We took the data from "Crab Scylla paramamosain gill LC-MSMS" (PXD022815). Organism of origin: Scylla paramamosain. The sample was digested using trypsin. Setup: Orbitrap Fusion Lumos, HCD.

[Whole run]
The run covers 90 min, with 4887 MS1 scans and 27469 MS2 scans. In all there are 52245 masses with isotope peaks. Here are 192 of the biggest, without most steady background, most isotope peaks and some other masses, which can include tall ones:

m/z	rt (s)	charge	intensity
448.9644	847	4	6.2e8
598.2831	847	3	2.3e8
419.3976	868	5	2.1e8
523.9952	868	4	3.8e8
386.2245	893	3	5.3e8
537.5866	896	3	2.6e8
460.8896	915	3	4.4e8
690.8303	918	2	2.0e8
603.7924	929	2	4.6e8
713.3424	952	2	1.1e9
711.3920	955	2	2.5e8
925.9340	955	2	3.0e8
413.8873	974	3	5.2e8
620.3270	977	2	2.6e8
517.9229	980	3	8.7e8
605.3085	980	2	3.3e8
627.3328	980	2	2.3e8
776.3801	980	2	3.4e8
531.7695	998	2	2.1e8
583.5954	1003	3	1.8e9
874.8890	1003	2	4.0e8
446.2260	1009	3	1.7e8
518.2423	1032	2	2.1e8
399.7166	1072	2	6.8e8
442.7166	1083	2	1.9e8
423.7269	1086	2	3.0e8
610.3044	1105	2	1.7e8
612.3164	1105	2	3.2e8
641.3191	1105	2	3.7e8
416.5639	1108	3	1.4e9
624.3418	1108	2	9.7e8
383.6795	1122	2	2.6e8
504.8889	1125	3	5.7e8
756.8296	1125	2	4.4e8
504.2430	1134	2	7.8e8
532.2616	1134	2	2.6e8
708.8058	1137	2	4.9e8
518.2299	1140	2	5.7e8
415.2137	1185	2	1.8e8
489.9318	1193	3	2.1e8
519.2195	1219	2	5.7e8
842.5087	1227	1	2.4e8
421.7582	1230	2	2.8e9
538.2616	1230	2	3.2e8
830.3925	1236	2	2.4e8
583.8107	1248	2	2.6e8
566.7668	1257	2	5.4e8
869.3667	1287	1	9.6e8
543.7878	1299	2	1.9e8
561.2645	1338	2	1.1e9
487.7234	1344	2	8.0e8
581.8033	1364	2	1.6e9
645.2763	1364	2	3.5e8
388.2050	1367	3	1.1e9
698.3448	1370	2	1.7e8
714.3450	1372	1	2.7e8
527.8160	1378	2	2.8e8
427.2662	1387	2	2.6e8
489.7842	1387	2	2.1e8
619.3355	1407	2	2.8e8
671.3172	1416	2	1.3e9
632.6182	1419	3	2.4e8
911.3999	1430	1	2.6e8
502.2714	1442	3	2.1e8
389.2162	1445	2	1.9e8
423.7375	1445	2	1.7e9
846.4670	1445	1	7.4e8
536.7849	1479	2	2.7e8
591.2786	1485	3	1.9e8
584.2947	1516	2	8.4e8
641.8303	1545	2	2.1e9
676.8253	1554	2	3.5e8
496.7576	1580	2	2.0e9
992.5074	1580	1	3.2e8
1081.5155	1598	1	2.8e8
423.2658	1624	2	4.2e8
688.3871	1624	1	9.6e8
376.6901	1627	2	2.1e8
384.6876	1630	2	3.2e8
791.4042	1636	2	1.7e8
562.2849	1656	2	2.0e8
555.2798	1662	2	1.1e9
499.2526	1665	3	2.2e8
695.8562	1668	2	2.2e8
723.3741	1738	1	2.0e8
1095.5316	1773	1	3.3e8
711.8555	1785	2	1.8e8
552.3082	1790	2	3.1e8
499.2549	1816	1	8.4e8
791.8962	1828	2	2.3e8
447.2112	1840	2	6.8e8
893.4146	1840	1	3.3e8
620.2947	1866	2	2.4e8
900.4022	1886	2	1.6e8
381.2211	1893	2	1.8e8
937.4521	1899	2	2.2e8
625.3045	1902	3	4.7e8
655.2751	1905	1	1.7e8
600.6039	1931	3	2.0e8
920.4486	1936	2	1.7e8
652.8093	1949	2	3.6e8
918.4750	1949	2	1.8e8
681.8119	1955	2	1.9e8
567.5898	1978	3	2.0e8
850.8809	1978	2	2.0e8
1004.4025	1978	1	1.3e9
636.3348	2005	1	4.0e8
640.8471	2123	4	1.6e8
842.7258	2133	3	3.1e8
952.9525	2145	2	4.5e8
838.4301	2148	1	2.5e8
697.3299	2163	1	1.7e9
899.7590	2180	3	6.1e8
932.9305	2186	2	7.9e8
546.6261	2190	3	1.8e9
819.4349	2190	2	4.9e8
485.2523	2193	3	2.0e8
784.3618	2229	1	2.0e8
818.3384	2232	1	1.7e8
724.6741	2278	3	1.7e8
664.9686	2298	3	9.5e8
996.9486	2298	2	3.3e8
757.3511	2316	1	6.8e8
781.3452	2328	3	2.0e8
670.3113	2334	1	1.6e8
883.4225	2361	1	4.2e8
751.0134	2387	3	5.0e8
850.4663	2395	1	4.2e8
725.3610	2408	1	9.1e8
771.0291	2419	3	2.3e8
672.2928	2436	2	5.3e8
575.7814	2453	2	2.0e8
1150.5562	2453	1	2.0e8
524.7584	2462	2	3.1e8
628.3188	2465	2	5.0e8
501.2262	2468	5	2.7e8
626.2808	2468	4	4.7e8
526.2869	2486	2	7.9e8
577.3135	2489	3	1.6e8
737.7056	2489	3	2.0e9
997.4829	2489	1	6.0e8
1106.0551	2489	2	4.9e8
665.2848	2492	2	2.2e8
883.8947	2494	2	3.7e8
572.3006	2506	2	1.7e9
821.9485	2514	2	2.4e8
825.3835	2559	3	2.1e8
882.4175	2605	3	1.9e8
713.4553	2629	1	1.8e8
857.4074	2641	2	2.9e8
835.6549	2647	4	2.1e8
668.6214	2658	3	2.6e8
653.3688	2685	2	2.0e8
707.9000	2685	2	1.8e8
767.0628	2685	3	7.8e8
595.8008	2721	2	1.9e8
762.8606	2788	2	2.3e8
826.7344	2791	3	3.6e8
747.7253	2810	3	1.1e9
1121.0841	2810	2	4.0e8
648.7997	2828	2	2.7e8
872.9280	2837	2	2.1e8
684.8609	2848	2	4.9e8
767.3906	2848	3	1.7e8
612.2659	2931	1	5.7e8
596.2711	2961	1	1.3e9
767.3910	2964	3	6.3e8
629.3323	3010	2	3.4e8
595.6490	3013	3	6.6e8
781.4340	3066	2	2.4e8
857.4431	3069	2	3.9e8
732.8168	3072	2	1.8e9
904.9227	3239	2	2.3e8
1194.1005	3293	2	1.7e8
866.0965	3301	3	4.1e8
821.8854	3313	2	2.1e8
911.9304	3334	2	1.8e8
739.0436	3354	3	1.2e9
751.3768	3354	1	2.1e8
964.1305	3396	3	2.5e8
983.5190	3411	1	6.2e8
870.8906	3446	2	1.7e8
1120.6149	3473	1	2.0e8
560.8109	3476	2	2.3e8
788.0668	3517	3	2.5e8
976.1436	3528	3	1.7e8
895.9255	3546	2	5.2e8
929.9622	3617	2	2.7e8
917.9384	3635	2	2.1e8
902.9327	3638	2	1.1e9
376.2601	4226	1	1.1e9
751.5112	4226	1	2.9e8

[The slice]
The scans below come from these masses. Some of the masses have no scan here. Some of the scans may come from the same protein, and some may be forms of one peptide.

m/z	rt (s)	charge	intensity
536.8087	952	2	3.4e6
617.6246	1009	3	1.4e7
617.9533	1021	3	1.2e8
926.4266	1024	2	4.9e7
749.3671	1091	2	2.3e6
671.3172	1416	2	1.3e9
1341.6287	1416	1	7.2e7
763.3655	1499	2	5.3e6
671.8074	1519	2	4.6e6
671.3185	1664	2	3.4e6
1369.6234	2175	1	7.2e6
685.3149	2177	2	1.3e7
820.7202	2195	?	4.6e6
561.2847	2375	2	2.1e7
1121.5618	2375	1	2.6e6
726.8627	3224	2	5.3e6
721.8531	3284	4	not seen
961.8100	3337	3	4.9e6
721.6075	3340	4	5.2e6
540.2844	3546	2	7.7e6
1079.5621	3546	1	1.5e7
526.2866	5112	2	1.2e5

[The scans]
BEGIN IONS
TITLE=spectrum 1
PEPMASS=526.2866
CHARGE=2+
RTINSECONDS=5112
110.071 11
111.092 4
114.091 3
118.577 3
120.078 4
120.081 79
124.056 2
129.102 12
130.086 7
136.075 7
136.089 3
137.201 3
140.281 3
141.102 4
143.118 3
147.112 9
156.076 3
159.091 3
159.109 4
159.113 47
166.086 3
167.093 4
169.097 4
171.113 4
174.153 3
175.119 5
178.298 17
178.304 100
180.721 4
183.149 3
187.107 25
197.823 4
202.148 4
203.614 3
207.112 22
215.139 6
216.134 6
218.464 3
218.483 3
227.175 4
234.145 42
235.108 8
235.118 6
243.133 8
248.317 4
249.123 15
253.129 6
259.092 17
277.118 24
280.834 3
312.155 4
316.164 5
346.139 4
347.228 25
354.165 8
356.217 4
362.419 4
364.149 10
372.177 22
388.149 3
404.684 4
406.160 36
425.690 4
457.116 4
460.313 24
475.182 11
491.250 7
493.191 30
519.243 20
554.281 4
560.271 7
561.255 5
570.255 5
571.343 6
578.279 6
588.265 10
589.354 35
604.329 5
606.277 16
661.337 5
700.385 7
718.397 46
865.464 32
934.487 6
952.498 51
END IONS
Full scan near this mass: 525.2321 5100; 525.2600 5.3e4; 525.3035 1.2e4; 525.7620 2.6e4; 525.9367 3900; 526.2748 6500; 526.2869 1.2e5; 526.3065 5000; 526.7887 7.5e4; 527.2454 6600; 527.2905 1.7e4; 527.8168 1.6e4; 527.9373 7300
Best match: VSFEELISK (secure, 99%)
Fragment matches:
  120.081 imm(F)
  129.102 y1-18
  130.086 y1-17
  147.112 y1
  159.113 a2
  169.097 b2-18
  187.107 b2
  207.112 int SF-28
  215.139 int EL-28
  216.134 y2-18
  227.175 int LI
  234.145 y2
  235.108 int SF
  243.133 int EL
  249.123 int FE-28
  259.092 int EE
  277.118 int FE
  316.164 b3-18
  346.139 int SFE-18
  347.228 y3
  354.165 int EEL-18
  356.217 int ELI
  364.149 int SFE
  372.177 int EEL
  388.149 int FEE-18
  406.160 int FEE
  460.313 y4
  493.191 int SFEE
  519.243 int FEEL
  571.343 y5-18
  589.354 y5
  700.385 y6-18
  718.397 y6
  865.464 y7
  934.487 y8-18
  952.498 y8

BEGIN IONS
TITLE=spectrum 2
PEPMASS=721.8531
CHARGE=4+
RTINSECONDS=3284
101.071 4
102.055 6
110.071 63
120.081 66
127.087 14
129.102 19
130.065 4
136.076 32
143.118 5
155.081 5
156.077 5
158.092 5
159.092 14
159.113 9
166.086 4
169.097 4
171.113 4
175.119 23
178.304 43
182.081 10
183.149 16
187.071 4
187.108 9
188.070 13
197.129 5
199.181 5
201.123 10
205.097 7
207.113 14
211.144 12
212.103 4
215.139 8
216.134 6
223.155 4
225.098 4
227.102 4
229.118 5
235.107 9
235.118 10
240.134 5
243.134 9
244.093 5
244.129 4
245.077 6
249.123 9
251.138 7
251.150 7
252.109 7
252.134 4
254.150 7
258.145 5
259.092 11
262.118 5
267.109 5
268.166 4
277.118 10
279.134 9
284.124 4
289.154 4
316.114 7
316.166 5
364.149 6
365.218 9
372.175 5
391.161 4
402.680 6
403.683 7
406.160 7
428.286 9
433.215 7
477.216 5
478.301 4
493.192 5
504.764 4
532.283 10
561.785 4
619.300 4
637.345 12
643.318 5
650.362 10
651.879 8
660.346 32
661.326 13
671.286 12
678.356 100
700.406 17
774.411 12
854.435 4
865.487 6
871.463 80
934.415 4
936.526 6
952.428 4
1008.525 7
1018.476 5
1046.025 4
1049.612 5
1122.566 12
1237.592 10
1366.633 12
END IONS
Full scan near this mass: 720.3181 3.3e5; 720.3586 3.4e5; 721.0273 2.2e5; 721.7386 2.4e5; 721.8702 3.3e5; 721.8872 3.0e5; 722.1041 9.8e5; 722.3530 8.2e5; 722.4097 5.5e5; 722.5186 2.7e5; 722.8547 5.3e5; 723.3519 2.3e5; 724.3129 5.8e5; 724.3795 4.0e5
Best match: VSFEELISKADEAVEN(+0.98)NHPLEVNSGR (probable, 85%); alternatively other (outside chance, 15%)
Fragment matches:
  102.055 imm(E)
  110.071 imm(H)
  120.081 imm(F)
  158.092 y1-17
  159.113 a2
  169.097 b2-18
  175.119 y1
  187.108 b2
  316.114 int ADE
  316.166 b3-18
  364.149 int SFE
  372.175 int EEL
  406.160 int FEE
  433.215 y4
  493.192 int SFEE
  504.764 y9^2
  532.283 y5
  561.785 y10^2
  619.300 y11^2
  643.318 y6-18
  661.326 y6
  774.411 y7
  854.435 y8-17
  871.463 y8
  1008.525 y9
  1122.566 y10
  1237.592 y11
  1366.633 y12

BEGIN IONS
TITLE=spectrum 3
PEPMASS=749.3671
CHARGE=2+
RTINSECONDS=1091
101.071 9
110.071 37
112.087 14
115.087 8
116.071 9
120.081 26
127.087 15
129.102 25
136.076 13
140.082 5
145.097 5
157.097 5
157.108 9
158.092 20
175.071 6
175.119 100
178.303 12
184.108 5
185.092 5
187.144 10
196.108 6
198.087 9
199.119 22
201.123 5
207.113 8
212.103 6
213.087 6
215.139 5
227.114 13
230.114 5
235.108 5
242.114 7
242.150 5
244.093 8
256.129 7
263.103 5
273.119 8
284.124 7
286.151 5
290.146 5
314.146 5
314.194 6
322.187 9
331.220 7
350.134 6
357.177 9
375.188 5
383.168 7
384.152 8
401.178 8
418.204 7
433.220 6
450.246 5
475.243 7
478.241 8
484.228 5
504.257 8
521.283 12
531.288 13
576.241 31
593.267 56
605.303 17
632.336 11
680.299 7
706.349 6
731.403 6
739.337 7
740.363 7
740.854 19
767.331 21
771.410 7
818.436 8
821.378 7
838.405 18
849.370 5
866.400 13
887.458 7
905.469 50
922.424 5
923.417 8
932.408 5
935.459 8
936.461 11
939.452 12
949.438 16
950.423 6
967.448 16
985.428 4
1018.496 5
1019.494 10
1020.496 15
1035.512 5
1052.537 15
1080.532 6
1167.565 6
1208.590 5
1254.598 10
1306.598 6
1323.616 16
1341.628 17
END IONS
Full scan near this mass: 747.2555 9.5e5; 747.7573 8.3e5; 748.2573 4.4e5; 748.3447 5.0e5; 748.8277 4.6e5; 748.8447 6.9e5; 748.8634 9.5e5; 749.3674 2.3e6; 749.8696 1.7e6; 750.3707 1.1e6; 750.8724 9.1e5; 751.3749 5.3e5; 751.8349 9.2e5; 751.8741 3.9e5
Best match: RSSFDSSVTIQDR (secure, 99%)
Fragment matches:
  101.071 imm(Q)
  112.087 imm(R-17)
  120.081 imm(F)
  157.108 y1-18
  158.092 y1-17
  175.071 int SS
  175.119 y1
  187.144 int TI-28
  201.123 int VT
  207.113 int SF-28
  215.139 int TI
  227.114 b2-17
  235.108 int SF
  242.150 int IQ
  244.093 int QD
  263.103 int FD
  273.119 y2-17
  290.146 y2
  314.146 b3-17
  350.134 int SFD
  357.177 int IQD
  375.188 int SSVT
  401.178 y3-17
  418.204 y3
  450.246 a4
  478.241 b4
  484.228 b9^2
  531.288 y4
  576.241 b5-17
  593.267 b5
  632.336 y5
  680.299 b6
  731.403 y6
  739.337 a7
  740.363 precursor-18^2
  740.854 precursor-17^2
  767.331 b7
  818.436 y7
  838.405 a8
  849.370 b8-17
  866.400 b8
  887.458 y8-18
  905.469 y8
  939.452 a9
  949.438 b9-18
  950.423 b9-17
  967.448 b9
  1020.496 y9
  1052.537 a10
  1080.532 b10
  1167.565 y10
  1208.590 b11
  1254.598 y11
  1306.598 b12-17
  1323.616 b12
  1341.628 y12

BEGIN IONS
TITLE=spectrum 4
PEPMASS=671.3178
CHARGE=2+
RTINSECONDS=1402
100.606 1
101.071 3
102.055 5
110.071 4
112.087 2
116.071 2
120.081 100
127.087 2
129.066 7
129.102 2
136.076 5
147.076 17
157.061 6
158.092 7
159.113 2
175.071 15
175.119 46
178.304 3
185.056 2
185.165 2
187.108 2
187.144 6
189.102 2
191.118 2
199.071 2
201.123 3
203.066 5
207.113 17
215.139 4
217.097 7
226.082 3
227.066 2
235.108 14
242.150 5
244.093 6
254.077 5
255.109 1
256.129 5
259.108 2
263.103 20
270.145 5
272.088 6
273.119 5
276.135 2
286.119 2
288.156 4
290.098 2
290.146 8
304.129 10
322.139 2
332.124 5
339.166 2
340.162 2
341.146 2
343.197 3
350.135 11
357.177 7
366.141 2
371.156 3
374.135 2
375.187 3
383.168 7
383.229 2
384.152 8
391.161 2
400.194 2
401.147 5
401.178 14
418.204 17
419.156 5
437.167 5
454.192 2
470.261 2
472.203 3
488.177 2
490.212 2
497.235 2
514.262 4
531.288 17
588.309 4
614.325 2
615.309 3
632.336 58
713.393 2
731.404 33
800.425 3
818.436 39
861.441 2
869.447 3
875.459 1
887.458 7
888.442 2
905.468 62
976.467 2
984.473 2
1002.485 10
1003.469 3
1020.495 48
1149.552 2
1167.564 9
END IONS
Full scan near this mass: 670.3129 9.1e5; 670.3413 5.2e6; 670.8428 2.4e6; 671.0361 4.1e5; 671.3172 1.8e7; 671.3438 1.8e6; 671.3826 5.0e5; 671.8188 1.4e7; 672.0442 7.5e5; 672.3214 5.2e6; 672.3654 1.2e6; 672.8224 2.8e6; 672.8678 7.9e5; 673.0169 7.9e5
Compared with scan 3, the neutral mass is about 156.10 Da lighter. The peaks in common include scan 3's y3, y4, y5, y6, y7, y8, y9 and y10. Shifted by that mass: that scan's b4 to 322.139 (b3 here), b5 to 437.167 (b4 here).
Best match: SSFDSSVTIQDR (secure, 99%)
Fragment matches:
  101.071 imm(Q)
  112.087 imm(R-17)
  120.081 imm(F)
  147.076 a2
  157.061 b2-18
  158.092 y1-17
  159.113 int SV-28
  175.071 b2
  175.119 y1
  185.056 int DS-18
  187.108 int SV
  187.144 int TI-28
  201.123 int VT
  203.066 int DS
  207.113 int SF-28
  215.139 int TI
  217.097 int SF-18
  235.108 int SF
  242.150 int IQ
  244.093 int QD
  263.103 int FD
  270.145 int SVT-18
  272.088 int DSS-18
  273.119 y2-17
  288.156 int SVT
  290.098 int DSS
  290.146 y2
  304.129 b3-18
  322.139 b3
  332.124 int SFD-18
  343.197 int TIQ
  350.135 int SFD
  357.177 int IQD
  375.187 int SSVT
  400.194 y3-18
  401.178 y3-17
  418.204 y3
  419.156 b4-18
  437.167 b4
  514.262 y4-17
  531.288 y4
  614.325 y5-18
  615.309 y5-17
  632.336 y5
  713.393 y6-18
  731.404 y6
  800.425 y7-18
  818.436 y7
  887.458 y8-18
  888.442 y8-17
  905.468 y8
  1002.485 y9-18
  1003.469 y9-17
  1020.495 y9
  1149.552 y10-18
  1167.564 y10

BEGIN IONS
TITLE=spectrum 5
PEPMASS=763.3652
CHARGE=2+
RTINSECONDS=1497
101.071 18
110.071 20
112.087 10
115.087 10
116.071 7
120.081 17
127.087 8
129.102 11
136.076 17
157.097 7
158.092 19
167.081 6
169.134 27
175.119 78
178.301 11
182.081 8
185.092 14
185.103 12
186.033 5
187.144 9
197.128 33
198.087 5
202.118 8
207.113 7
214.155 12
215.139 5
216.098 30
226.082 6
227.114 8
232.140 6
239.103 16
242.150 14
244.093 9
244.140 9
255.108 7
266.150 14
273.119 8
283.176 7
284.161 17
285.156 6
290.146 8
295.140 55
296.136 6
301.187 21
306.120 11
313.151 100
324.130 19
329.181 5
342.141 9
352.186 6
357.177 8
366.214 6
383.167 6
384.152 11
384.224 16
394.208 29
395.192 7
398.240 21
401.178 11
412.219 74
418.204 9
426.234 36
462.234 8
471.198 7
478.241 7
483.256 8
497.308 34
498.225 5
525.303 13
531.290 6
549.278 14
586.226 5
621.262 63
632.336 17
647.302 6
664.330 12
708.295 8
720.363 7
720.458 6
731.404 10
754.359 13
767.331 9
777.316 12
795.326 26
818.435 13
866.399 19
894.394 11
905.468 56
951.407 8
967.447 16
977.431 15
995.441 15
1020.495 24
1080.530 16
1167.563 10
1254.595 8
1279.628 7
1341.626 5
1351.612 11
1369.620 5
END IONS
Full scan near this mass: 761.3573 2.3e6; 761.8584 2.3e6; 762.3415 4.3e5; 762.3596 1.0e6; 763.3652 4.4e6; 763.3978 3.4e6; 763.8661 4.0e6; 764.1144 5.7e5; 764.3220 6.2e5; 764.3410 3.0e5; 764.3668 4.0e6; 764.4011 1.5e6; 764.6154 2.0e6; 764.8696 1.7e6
Relative to scan 3, the neutral mass is about 28.00 Da heavier. Shared peaks include scan 3's y5, y6, y7, y8, y9, y10, y11 and y12. Shifted by that mass: that scan's b5 to 621.262, b6 to 708.295, b7 to 795.326, b8 to 894.394, b9 to 995.441.
Best match: (+27.99)-RSSFDSSVTIQDR (probable, 90%)
Fragment matches:
  101.071 imm(Q)
  112.087 imm(R-17)
  120.081 imm(F)
  158.092 y1-17
  175.119 y1
  185.103 b1
  244.140 a2
  255.108 b2-17
  273.119 y2-17
  290.146 y2
  342.141 b3-17
  357.177 int IQD
  401.178 y3-17
  418.204 y3
  498.225 b9^2
  531.290 y4
  621.262 b5
  632.336 y5
  708.295 b6
  731.404 y6
  754.359 precursor-18^2
  767.331 a7
  777.316 b7-18
  795.326 b7
  818.435 y7
  866.399 a8
  894.394 b8
  905.468 y8
  967.447 a9
  977.431 b9-18
  995.441 b9
  1020.495 y9
  1167.563 y10
  1254.595 y11
  1341.626 y12
  1351.612 b12

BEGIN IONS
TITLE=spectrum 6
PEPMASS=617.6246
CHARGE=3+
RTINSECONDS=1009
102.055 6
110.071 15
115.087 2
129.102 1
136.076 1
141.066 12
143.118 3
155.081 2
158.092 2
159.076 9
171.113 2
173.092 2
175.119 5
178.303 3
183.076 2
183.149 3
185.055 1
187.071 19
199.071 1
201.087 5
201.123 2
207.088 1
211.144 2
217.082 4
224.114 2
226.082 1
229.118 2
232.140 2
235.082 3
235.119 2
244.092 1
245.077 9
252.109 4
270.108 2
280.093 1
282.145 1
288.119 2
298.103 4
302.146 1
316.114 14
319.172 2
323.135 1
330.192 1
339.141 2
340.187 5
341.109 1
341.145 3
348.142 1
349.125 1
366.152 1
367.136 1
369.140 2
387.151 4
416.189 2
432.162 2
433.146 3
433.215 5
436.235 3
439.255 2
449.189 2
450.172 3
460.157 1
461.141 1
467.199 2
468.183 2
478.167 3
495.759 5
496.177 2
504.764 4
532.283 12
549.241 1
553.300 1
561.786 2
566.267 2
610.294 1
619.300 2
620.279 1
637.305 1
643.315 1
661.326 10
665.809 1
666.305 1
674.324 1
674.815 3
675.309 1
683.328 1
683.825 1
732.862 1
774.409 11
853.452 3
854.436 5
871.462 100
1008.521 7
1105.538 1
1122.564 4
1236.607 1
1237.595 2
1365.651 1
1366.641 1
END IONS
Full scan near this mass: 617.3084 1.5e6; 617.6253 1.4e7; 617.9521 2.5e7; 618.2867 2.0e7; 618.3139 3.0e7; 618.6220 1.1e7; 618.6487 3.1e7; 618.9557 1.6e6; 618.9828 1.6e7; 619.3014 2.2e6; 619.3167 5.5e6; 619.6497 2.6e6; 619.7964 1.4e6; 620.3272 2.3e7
Against scan 2, this peptide measures about 1033.53 Da lighter. Shared peaks include scan 2's y5, y6, y7, y8, y9, y9^2, y10 and y10^2.
Best match: ADEAVENNHPLEVNSGR (secure, 99%)
Fragment matches:
  102.055 imm(E)
  110.071 imm(H)
  143.118 int AV-28
  158.092 y1-17
  159.076 a2
  171.113 int AV
  173.092 int EA-28
  175.119 y1
  183.076 int EA-18
  183.149 int PL-28
  187.071 b2
  201.087 int EA
  201.123 int VE-28
  211.144 int PL
  217.082 int DE-28
  224.114 int NH-28
  226.082 int EN-18
  229.118 int VE
  232.140 y2
  235.119 int HP
  244.092 int EN
  245.077 int DE
  252.109 int NH
  288.119 a3
  298.103 b3-18
  302.146 y3-17
  316.114 b3
  319.172 y3
  340.187 int PLE
  366.152 int NNH
  369.140 b4-18
  387.151 b4
  416.189 y4-17
  433.215 y4
  436.235 y8^2
  439.255 int PLEV
  495.759 y9-18^2
  504.764 y9^2
  532.283 y5
  553.300 int PLEVN
  561.786 y10^2
  610.294 y11-17^2
  643.315 y6-18
  661.326 y6
  674.324 y12-18^2
  674.815 y12-17^2
  683.328 y12^2
  683.825 y12^2+i
  732.862 y13^2
  774.409 y7
  853.452 y8-18
  854.436 y8-17
  871.462 y8
  1008.521 y9
  1105.538 y10-17
  1122.564 y10
  1236.607 y11
  1365.651 y12

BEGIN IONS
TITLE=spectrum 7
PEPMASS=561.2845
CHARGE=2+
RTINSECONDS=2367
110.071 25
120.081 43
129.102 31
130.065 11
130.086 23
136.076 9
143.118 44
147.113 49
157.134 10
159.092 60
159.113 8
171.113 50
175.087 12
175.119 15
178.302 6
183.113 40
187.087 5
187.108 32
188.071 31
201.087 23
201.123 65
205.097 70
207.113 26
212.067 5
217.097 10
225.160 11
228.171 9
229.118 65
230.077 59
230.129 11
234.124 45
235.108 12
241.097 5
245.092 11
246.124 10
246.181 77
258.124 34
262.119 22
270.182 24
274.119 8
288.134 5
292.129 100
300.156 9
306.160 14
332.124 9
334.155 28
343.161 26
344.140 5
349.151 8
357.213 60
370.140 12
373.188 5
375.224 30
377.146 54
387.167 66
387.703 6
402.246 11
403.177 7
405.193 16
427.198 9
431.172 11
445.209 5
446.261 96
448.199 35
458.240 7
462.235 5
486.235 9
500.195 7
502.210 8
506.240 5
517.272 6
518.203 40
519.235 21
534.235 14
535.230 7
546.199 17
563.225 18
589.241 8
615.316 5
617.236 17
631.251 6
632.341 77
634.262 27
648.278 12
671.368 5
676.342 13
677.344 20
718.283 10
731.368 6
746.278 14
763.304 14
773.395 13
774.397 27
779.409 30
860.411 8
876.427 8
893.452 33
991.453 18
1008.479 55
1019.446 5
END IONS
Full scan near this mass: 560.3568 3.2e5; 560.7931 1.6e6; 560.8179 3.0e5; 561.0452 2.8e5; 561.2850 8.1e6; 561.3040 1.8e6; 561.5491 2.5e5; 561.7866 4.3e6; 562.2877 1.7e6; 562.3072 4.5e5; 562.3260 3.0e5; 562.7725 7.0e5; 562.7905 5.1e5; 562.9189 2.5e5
Best match: IDNFWAEVK (secure, 99%)
Fragment matches:
  120.081 imm(F)
  129.102 y1-18
  130.086 y1-17
  147.113 y1
  159.092 imm(W)
  201.123 a2
  228.171 y2-18
  229.118 b2
  246.181 y2
  300.156 int AEV
  343.161 b3
  357.213 y3-18
  375.224 y3
  377.146 int DNF
  387.167 int WAE
  405.193 int FWA
  446.261 y4
  448.199 int NFW
  486.235 int WAEV
  519.235 int NFWA
  534.235 int FWAE
  563.225 int DNFW
  615.316 y5-17
  632.341 y5
  779.409 y6
  876.427 y7-17
  893.452 y7
  991.453 y8-17
  1008.479 y8

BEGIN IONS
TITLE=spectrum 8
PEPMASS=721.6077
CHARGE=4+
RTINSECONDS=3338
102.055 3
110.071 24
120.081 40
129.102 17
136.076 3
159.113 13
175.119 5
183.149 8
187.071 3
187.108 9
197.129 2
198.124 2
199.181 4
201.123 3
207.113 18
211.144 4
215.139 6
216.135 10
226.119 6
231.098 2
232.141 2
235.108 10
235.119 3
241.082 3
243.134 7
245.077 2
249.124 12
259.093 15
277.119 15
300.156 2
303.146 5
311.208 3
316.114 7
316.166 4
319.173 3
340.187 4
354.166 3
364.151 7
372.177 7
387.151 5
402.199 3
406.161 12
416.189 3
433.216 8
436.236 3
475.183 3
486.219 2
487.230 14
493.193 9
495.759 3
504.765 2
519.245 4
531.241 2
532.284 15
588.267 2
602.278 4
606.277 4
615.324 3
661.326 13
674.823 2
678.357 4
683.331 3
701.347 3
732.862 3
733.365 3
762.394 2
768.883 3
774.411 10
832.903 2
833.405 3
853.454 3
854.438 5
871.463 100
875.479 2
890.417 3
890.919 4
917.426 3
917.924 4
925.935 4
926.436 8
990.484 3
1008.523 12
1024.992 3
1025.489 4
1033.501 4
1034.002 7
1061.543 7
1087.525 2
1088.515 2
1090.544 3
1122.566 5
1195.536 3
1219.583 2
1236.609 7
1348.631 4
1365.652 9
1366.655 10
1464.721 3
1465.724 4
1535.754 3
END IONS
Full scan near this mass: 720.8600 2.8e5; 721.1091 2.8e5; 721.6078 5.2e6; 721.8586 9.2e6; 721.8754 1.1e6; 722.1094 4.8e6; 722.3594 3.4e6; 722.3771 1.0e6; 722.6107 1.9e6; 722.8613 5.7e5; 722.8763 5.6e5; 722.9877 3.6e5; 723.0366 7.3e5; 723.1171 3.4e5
Relative to scan 2, the neutral mass is about 0.98 Da lighter. The peaks in common include scan 2's y4, y5, y6, y7, y8, y9, y9^2 and y10. Shifted by that mass: that scan's y11 to 1236.609, y12 to 1365.652.
Best match: VSFEELISKADEAVENNHPLEVNSGR (secure, 99%)
Fragment matches:
  102.055 imm(E)
  110.071 imm(H)
  120.081 imm(F)
  159.113 a2
  175.119 y1
  183.149 int PL-28
  187.071 int AD
  187.108 b2
  198.124 int SK-18
  201.123 int IS
  207.113 int SF-28
  211.144 int PL
  215.139 int EL-28
  216.135 int SK
  231.098 int EE-28
  232.141 y2
  235.108 int SF
  235.119 int HP
  241.082 int EE-18
  243.134 int EL
  245.077 int DE
  249.124 int FE-28
  259.093 int EE
  277.119 int FE
  300.156 int EAV
  316.114 int ADE
  316.166 b3-18
  319.173 y3
  340.187 int PLE
  354.166 int EEL-18
  364.151 int SFE
  372.177 int EEL
  387.151 int ADEA
  402.199 int SKAD
  406.161 int FEE
  416.189 y4-17
  433.216 y4
  436.236 y8^2
  493.193 int SFEE
  495.759 y9-18^2
  504.765 y9^2
  519.245 int FEEL
  532.284 y5
  661.326 y6
  683.331 y12^2
  701.347 b13-18^2
  732.862 y13^2
  733.365 y13^2+i
  774.411 y7
  832.903 y15^2
  833.405 y15^2+i
  853.454 y8-18
  854.438 y8-17
  871.463 y8
  890.417 y16^2
  890.919 y16^2+i
  917.426 y17-17^2
  917.924 y17-17^2+i
  925.935 y17^2
  926.436 y17^2+i
  1008.523 y9
  1024.992 y19-17^2
  1025.489 y19-17^2+i
  1033.501 y19^2
  1034.002 y19^2+i
  1122.566 y10
  1219.583 y11-17
  1236.609 y11
  1348.631 y12-17
  1365.652 y12
  1366.655 y12+i
  1464.721 y13
  1465.724 y13+i
  1535.754 y14

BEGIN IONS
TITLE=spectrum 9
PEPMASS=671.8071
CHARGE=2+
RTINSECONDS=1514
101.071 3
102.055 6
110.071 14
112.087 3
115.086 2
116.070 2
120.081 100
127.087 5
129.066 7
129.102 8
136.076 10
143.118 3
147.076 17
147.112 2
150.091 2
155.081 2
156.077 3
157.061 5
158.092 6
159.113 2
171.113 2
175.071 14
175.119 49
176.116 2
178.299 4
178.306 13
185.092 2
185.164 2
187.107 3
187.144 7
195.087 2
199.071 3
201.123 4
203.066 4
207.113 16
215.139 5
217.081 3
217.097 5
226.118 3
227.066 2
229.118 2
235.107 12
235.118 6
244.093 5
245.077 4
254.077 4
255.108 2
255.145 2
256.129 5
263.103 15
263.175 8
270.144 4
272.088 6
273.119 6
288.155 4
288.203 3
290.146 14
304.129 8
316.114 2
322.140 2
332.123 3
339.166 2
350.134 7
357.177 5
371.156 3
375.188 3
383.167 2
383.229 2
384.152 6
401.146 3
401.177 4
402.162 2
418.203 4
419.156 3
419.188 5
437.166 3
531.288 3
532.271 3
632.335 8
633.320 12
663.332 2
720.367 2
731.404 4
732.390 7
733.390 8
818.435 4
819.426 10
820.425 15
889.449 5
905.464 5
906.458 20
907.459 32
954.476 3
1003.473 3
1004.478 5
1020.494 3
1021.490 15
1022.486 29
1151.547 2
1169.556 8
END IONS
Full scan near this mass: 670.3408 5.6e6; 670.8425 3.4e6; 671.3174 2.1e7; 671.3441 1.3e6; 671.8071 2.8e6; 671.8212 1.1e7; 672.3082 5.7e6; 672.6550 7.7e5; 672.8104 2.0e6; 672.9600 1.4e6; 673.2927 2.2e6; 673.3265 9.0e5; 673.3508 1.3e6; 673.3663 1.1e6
Relative to scan 4, this peptide measures about 0.98 Da heavier. The peaks in common include that scan's b2, b3, b4, y1 and y2. Shifted by that mass: scan 4's y3 to 419.188, y4 to 532.271, y5 to 633.320, y6 to 732.390, y7 to 819.426.
Best match: SSFDSSVTIQ(+0.98)DR (secure, 98%)
Fragment matches:
  112.087 imm(R-17)
  120.081 imm(F)
  147.076 a2
  157.061 b2-18
  158.092 y1-17
  159.113 int SV-28
  175.071 b2
  175.119 y1
  187.107 int SV
  187.144 int TI-28
  201.123 int VT
  203.066 int DS
  207.113 int SF-28
  215.139 int TI
  217.081 int Q(+0.98)D-28
  217.097 int SF-18
  235.107 int SF
  245.077 int Q(+0.98)D
  263.103 int FD
  270.144 int SVT-18
  273.119 y2-17
  288.155 int SVT
  290.146 y2
  304.129 b3-18
  322.140 b3
  332.123 int SFD-18
  350.134 int SFD
  375.188 int SSVT
  401.177 y3-18
  402.162 y3-17
  419.156 b4-18
  419.188 y3
  437.166 b4
  532.271 y4
  633.320 y5
  732.390 y6
  819.426 y7
  906.458 y8
  1003.473 y9-18

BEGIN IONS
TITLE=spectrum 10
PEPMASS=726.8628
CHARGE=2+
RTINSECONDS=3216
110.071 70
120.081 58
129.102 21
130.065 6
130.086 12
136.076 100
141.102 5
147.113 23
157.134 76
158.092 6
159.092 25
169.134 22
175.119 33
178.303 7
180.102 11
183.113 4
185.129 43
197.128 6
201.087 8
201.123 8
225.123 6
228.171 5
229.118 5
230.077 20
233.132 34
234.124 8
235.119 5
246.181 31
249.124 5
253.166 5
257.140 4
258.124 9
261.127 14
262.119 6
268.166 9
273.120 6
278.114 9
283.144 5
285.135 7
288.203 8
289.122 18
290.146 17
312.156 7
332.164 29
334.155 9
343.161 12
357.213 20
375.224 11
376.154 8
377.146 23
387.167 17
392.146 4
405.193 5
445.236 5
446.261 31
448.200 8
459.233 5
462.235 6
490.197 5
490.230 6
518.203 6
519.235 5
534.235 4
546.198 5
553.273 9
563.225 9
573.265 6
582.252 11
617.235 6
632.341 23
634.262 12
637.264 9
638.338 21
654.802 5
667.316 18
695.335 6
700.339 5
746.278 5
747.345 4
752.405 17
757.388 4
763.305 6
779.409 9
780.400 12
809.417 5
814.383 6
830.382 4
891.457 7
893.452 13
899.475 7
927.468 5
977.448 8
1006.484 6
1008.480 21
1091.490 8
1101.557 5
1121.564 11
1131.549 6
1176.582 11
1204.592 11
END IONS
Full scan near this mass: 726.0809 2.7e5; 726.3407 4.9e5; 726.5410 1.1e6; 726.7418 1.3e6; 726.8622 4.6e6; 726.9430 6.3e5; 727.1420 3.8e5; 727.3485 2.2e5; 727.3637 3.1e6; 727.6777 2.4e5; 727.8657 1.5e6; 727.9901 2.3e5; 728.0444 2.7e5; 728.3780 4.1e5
Relative to scan 7, this peptide measures about 331.16 Da heavier. Recurring here: that scan's y1, y2, y3, y4, y5, y6, y7 and y8.
Best match: AIM(+15.99)IDNFWAEVK (secure, 99%)
Fragment matches:
  120.081 imm(F)
  129.102 y1-18
  130.086 y1-17
  147.113 y1
  157.134 a2
  159.092 imm(W)
  185.129 b2
  228.171 y2-18
  246.181 y2
  268.166 b3-64
  332.164 b3
  343.161 int IDN
  357.213 y3-18
  375.224 y3
  376.154 int M(+15.99)ID
  377.146 int DNF
  387.167 int WAE
  405.193 int FWA
  446.261 y4
  448.200 int NFW
  490.197 int M(+15.99)IDN
  490.230 int IDNF
  519.235 int NFWA
  534.235 int FWAE
  563.225 int DNFW
  632.341 y5
  757.388 b7-64
  779.409 y6
  893.452 y7
  1008.480 y8
  1121.564 y9

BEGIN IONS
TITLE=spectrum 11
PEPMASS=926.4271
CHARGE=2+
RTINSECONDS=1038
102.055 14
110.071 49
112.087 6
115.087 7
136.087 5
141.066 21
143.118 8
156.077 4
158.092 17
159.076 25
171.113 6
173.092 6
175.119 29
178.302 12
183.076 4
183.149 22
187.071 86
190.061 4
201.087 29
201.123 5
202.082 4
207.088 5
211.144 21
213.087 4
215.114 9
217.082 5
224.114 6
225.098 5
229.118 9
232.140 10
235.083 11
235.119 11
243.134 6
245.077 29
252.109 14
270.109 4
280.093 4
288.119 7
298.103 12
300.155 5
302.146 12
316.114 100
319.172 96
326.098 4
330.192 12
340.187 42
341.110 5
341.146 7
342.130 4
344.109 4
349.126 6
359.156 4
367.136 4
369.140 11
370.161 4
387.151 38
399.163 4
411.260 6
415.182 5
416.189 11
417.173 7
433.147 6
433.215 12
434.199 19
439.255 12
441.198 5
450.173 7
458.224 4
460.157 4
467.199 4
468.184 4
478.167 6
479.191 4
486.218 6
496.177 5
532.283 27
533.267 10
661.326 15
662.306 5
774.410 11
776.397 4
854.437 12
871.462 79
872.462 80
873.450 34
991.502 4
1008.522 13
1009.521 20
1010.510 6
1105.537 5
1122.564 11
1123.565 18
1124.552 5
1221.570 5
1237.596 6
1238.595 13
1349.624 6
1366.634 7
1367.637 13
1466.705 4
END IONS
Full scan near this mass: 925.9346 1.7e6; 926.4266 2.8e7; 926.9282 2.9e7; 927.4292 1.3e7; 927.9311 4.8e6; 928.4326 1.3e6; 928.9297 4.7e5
Relative to scan 6, the neutral mass is about 0.99 Da heavier. Shared peaks include scan 6's y3, y4, y5, y6, y7, y8, y9 and y10. Shifted by that mass: that scan's y11 to 1237.596, y12 to 1366.634.
Best match: ADEAVEN(+0.98)NHPLEVNSGR (favoured, 80%); alternatively ADEAVENN(+0.98)HPLEVNSGR (outside chance, 20%)
Fragment matches (top candidate):
  102.055 imm(E)
  110.071 imm(H)
  112.087 imm(R-17)
  143.118 int AV-28
  158.092 y1-17
  159.076 a2
  171.113 int AV
  173.092 int EA-28
  175.119 y1
  183.076 int EA-18
  183.149 int PL-28
  187.071 b2
  201.087 int EA
  201.123 int VE-28
  202.082 int NS
  211.144 int PL
  215.114 y2-17
  217.082 int DE-28
  224.114 int NH-28
  229.118 int VE
  232.140 y2
  235.119 int HP
  243.134 int LE
  245.077 int DE
  252.109 int NH
  288.119 a3
  298.103 b3-18
  300.155 int EAV
  302.146 y3-17
  316.114 b3
  319.172 y3
  340.187 int PLE
  359.156 a4
  367.136 int N(+0.98)NH
  369.140 b4-18
  387.151 b4
  415.182 int DEAV
  416.189 y4-17
  433.215 y4
  439.255 int PLEV
  458.224 a5
  486.218 b5
  496.177 int EN(+0.98)NH
  532.283 y5
  661.326 y6
  774.410 y7
  854.437 y8-17
  871.462 y8
  872.462 y8+i
  991.502 y9-17
  1008.522 y9
  1105.537 y10-17
  1122.564 y10
  1237.596 y11
  1366.634 y12

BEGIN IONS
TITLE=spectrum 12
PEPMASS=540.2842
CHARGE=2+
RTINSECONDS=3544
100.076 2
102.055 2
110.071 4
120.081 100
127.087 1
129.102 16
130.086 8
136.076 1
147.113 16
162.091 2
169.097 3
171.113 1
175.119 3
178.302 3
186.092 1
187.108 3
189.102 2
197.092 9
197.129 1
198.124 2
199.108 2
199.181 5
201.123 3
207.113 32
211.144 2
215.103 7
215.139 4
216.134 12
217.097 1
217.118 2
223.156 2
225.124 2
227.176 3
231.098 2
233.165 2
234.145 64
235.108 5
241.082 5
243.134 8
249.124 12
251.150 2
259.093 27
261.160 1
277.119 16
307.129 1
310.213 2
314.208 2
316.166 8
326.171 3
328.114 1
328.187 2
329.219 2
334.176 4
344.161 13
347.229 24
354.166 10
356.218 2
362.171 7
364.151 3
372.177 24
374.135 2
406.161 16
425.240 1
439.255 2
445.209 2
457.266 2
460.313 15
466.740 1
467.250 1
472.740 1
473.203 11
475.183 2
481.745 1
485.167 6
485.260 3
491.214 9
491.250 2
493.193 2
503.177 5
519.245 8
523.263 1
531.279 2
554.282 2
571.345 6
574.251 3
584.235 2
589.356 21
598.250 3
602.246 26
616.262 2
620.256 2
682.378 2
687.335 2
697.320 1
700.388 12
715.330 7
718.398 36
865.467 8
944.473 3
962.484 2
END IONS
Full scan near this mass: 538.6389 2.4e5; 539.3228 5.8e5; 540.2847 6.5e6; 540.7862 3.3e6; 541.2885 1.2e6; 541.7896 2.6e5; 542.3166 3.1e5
Against scan 1, this peptide measures about 28.00 Da heavier. The peaks in common include that scan's y1, y2, y3, y4, y5, y6 and y7. Moved by the same mass: scan 1's b2 to 215.103.
Best match: (+27.99)-VSFEELISK (probable, 90%)
Fragment matches:
  100.076 a1
  102.055 imm(E)
  120.081 imm(F)
  129.102 y1-18
  130.086 y1-17
  147.113 y1
  187.108 a2
  197.092 b2-18
  199.181 int LI-28
  201.123 int IS
  207.113 int SF-28
  215.103 b2
  215.139 int EL-28
  216.134 y2-18
  217.097 int SF-18
  217.118 y2-17
  225.124 int EL-18
  227.176 int LI
  231.098 int EE-28
  234.145 y2
  235.108 int SF
  241.082 int EE-18
  243.134 int EL
  249.124 int FE-28
  259.093 int EE
  277.119 int FE
  314.208 int LIS
  329.219 y3-18
  334.176 a3
  344.161 b3-18
  347.229 y3
  354.166 int EEL-18
  356.218 int ELI
  362.171 b3
  364.151 int SFE
  372.177 int EEL
  406.161 int FEE
  460.313 y4
  473.203 b4-18
  485.260 int EELI
  491.214 b4
  493.193 int SFEE
  519.245 int FEEL
  531.279 precursor-18^2
  571.345 y5-18
  589.356 y5
  602.246 b5-18
  620.256 b5
  700.388 y6-18
  715.330 b6-18
  718.398 y6
  865.467 y7

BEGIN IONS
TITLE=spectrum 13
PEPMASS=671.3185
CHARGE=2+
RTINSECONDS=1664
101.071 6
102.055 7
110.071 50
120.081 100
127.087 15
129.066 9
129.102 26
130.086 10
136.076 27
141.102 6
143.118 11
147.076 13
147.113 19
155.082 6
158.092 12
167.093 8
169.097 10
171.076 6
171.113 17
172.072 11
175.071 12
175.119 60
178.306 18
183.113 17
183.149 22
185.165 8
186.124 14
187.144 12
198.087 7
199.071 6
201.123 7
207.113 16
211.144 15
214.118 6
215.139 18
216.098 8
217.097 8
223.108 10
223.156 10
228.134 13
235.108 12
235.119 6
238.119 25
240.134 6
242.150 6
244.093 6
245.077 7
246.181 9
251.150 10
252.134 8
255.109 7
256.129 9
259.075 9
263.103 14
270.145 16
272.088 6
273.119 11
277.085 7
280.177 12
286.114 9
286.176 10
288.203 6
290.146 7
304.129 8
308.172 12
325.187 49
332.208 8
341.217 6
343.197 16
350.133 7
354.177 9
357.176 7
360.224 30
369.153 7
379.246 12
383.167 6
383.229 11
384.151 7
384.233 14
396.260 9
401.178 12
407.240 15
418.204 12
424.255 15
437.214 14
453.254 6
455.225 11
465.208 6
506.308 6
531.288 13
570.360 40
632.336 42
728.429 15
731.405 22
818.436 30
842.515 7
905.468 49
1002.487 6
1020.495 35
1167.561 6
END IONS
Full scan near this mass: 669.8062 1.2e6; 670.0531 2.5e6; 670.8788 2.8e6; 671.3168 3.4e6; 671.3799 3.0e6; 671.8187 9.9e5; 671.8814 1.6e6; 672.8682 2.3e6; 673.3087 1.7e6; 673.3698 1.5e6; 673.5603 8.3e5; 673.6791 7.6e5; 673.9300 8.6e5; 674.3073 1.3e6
Same precursor as scan 4, but 4 min later. Recurring here: scan 4's y3, y4, y5, y6, y7, y8, y9 and y10.
Best match: SSFDSSVTIQDR (secure, 99%)
Fragment matches:
  101.071 imm(Q)
  120.081 imm(F)
  147.076 a2
  158.092 y1-17
  175.071 b2
  175.119 y1
  273.119 y2-17
  290.146 y2
  304.129 b3-18
  325.187 int TIQ-18
  343.197 int TIQ
  350.133 int SFD
  357.176 int IQD
  401.178 y3-17
  418.204 y3
  531.288 y4
  632.336 y5
  731.405 y6
  818.436 y7
  905.468 y8
  1002.487 y9-18
  1020.495 y9
  1167.561 y10

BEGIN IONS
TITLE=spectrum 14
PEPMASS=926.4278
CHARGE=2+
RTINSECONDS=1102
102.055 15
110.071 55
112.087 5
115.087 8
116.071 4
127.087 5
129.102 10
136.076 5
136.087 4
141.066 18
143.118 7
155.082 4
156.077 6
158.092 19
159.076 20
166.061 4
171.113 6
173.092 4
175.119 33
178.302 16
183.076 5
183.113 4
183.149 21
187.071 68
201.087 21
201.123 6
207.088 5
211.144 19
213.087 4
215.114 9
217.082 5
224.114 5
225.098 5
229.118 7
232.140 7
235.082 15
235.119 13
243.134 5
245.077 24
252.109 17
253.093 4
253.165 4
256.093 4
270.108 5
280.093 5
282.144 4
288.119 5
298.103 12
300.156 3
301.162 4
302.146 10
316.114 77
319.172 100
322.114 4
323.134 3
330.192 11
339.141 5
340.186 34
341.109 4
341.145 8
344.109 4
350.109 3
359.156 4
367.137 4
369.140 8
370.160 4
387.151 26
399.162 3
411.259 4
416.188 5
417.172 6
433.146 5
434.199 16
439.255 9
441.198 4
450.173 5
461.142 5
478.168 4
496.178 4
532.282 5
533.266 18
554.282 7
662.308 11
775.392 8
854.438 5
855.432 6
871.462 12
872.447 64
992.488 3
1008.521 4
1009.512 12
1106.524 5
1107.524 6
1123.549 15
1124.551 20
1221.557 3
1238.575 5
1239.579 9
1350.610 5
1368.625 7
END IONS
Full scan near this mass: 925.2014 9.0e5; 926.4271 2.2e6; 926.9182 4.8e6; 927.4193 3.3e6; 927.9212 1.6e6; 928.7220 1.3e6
Relative to scan 6, the neutral mass is about 0.99 Da heavier. Shared peaks include that scan's b2, b3, b4, y1, y2 and y3. Shifted by that mass: that scan's y4 to 434.199, y5 to 533.266, y6 to 662.308, y7 to 775.392, y8 to 872.447.
Best match: ADEAVENNHPLEVN(+0.98)SGR (secure, 99%)
Fragment matches:
  102.055 imm(E)
  110.071 imm(H)
  112.087 imm(R-17)
  143.118 int AV-28
  158.092 y1-17
  159.076 a2
  171.113 int AV
  173.092 int EA-28
  175.119 y1
  183.076 int EA-18
  183.149 int PL-28
  187.071 b2
  201.087 int EA
  201.123 int VE-28
  211.144 int PL
  215.114 y2-17
  217.082 int DE-28
  224.114 int NH-28
  229.118 int VE
  232.140 y2
  235.119 int HP
  243.134 int LE
  245.077 int DE
  252.109 int NH
  282.144 int EAV-18
  288.119 a3
  298.103 b3-18
  300.156 int EAV
  301.162 y3-18
  302.146 y3-17
  316.114 b3
  319.172 y3
  340.186 int PLE
  359.156 a4
  369.140 b4-18
  387.151 b4
  416.188 y4-18
  417.172 y4-17
  434.199 y4
  439.255 int PLEV
  533.266 y5
  554.282 int PLEVN(+0.98)
  662.308 y6
  775.392 y7
  854.438 y8-18
  872.447 y8
  992.488 y9-17
  1009.512 y9
  1106.524 y10-17
  1107.524 y10-17+i
  1123.549 y10
  1124.551 y10+i

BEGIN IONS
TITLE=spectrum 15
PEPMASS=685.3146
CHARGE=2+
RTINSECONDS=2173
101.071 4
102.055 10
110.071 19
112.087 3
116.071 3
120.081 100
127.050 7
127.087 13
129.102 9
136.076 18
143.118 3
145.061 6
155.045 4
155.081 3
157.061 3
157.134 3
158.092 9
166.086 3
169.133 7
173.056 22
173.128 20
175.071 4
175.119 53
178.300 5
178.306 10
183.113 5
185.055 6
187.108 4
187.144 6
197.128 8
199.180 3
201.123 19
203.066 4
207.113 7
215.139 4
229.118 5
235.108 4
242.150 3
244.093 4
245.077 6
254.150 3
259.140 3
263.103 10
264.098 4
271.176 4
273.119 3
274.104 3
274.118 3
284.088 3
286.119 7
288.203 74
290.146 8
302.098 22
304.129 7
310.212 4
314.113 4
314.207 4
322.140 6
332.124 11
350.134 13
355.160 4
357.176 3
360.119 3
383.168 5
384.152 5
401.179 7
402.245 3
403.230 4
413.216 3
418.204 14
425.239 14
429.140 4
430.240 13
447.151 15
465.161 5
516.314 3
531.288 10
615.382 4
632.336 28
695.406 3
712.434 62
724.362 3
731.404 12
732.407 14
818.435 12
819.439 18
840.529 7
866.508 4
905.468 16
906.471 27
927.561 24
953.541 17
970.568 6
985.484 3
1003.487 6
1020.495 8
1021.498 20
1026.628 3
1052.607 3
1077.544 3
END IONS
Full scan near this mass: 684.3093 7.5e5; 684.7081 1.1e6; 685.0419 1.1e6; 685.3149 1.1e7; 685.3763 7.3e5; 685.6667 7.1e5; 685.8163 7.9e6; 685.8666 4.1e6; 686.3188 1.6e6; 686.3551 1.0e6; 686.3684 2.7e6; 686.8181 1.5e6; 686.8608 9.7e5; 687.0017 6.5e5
Compared with scan 13, the neutral mass is about 27.99 Da heavier. Shared peaks include that scan's y2, y3, y4, y5, y6, y7, y8 and y9. Shifted by that mass: scan 13's b2 to 203.066.
Best match: (+27.99)-SSFDSSVTIQDR (probable, 90%)
Fragment matches:
  101.071 imm(Q)
  112.087 imm(R-17)
  120.081 imm(F)
  158.092 y1-17
  175.071 a2
  175.119 y1
  185.055 b2-18
  203.066 b2
  273.119 y2-17
  290.146 y2
  314.207 int VTI
  322.140 a3
  332.124 b3-18
  350.134 b3
  357.176 int IQD
  401.179 y3-17
  418.204 y3
  447.151 b4-18
  465.161 b4
  531.288 y4
  632.336 y5
  731.404 y6
  818.435 y7
  905.468 y8
  1020.495 y9

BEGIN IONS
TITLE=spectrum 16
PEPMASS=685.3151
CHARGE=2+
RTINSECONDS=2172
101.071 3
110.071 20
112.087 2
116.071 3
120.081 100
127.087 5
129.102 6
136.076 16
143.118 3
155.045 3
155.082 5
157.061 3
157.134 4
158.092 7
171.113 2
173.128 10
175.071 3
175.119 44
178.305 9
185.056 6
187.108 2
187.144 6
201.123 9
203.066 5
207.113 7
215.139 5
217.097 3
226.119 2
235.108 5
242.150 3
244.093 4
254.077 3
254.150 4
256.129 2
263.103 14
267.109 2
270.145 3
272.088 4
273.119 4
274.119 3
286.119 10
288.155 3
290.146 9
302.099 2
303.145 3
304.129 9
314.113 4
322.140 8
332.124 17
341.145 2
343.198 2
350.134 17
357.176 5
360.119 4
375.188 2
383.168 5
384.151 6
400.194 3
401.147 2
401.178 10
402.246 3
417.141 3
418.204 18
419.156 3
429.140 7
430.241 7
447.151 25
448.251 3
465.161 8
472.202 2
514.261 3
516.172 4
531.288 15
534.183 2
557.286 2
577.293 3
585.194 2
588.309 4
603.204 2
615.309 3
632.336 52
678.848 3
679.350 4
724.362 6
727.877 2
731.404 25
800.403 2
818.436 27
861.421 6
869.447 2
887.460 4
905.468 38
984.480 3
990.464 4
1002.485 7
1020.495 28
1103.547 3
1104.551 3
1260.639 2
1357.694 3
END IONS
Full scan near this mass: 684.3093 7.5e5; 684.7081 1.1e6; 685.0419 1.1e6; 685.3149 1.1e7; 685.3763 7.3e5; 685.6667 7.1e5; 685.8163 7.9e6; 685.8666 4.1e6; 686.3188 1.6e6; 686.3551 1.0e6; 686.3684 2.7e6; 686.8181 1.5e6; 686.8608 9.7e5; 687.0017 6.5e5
The same precursor as scan 15 and at about the same time. Shared peaks include that scan's y2, y3, y4, y5, y6, y7, y8 and y9.
Best match: (+27.99)-SSFDSSVTIQDR (probable, 90%)
Fragment matches:
  101.071 imm(Q)
  112.087 imm(R-17)
  120.081 imm(F)
  158.092 y1-17
  173.128 int VT-28
  175.071 a2
  175.119 y1
  185.056 b2-18
  187.108 int SV
  187.144 int TI-28
  201.123 int VT
  203.066 b2
  207.113 int SF-28
  215.139 int TI
  217.097 int SF-18
  235.108 int SF
  242.150 int IQ
  244.093 int QD
  263.103 int FD
  270.145 int SVT-18
  273.119 y2-17
  288.155 int SVT
  290.146 y2
  322.140 a3
  332.124 b3-18
  343.198 int TIQ
  350.134 b3
  357.176 int IQD
  375.188 int SSVT
  400.194 y3-18
  401.178 y3-17
  418.204 y3
  447.151 b4-18
  465.161 b4
  514.261 y4-17
  531.288 y4
  534.183 b5-18
  615.309 y5-17
  632.336 y5
  731.404 y6
  818.436 y7
  887.460 y8-18
  905.468 y8
  1002.485 y9-18
  1020.495 y9

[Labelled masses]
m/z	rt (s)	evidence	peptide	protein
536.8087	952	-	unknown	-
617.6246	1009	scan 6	ADEAVENNHPLEVNSGR	Tyrosinase copper-binding domain-containing protein (A0AAW0UCQ1)
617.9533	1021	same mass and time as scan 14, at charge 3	ADEAVENNHPLEVN(+0.98)SGR	Tyrosinase copper-binding domain-containing protein (A0AAW0UCQ1)
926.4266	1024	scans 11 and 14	ADEAVENNHPLEVN(+0.98)SGR	Tyrosinase copper-binding domain-containing protein (A0AAW0UCQ1)
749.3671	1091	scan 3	RSSFDSSVTIQDR	Tyrosinase copper-binding domain-containing protein (A0AAW0UCQ1)
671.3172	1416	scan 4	SSFDSSVTIQDR	Tyrosinase copper-binding domain-containing protein (A0AAW0UCQ1)
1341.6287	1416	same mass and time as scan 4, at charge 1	SSFDSSVTIQDR	Tyrosinase copper-binding domain-containing protein (A0AAW0UCQ1)
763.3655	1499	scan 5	(+27.99)-RSSFDSSVTIQDR	Tyrosinase copper-binding domain-containing protein (A0AAW0UCQ1)
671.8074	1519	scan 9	SSFDSSVTIQ(+0.98)DR	Tyrosinase copper-binding domain-containing protein (A0AAW0UCQ1)
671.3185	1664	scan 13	SSFDSSVTIQDR	Tyrosinase copper-binding domain-containing protein (A0AAW0UCQ1)
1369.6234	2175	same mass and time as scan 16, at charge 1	(+27.99)-SSFDSSVTIQDR	Tyrosinase copper-binding domain-containing protein (A0AAW0UCQ1)
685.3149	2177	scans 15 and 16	(+27.99)-SSFDSSVTIQDR	Tyrosinase copper-binding domain-containing protein (A0AAW0UCQ1)
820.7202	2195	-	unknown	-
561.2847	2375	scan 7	IDNFWAEVK	Tyrosinase copper-binding domain-containing protein (A0AAW0UCQ1)
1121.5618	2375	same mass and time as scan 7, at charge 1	IDNFWAEVK	Tyrosinase copper-binding domain-containing protein (A0AAW0UCQ1)
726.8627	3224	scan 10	AIM(+15.99)IDNFWAEVK	Tyrosinase copper-binding domain-containing protein (A0AAW0UCQ1)
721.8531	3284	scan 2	VSFEELISKADEAVEN(+0.98)NHPLEVNSGR	Tyrosinase copper-binding domain-containing protein (A0AAW0UCQ1)
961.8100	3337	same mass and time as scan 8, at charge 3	VSFEELISKADEAVENNHPLEVNSGR	Tyrosinase copper-binding domain-containing protein (A0AAW0UCQ1)
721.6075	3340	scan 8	VSFEELISKADEAVENNHPLEVNSGR	Tyrosinase copper-binding domain-containing protein (A0AAW0UCQ1)
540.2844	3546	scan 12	(+27.99)-VSFEELISK	Tyrosinase copper-binding domain-containing protein (A0AAW0UCQ1)
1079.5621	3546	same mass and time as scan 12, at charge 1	(+27.99)-VSFEELISK	Tyrosinase copper-binding domain-containing protein (A0AAW0UCQ1)
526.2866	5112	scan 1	VSFEELISK	Tyrosinase copper-binding domain-containing protein (A0AAW0UCQ1)

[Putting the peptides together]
- Scans 1, 2, 3, 4, 5, 6, 7, 8, 9, 10, 11, 12, 13, 14, 15 and 16: 7 peptides of Tyrosinase copper-binding domain-containing protein (O3P69_004987, A0AAW0UCQ1). These scans cover residues 512-523 and 531-569 of its 664 residues.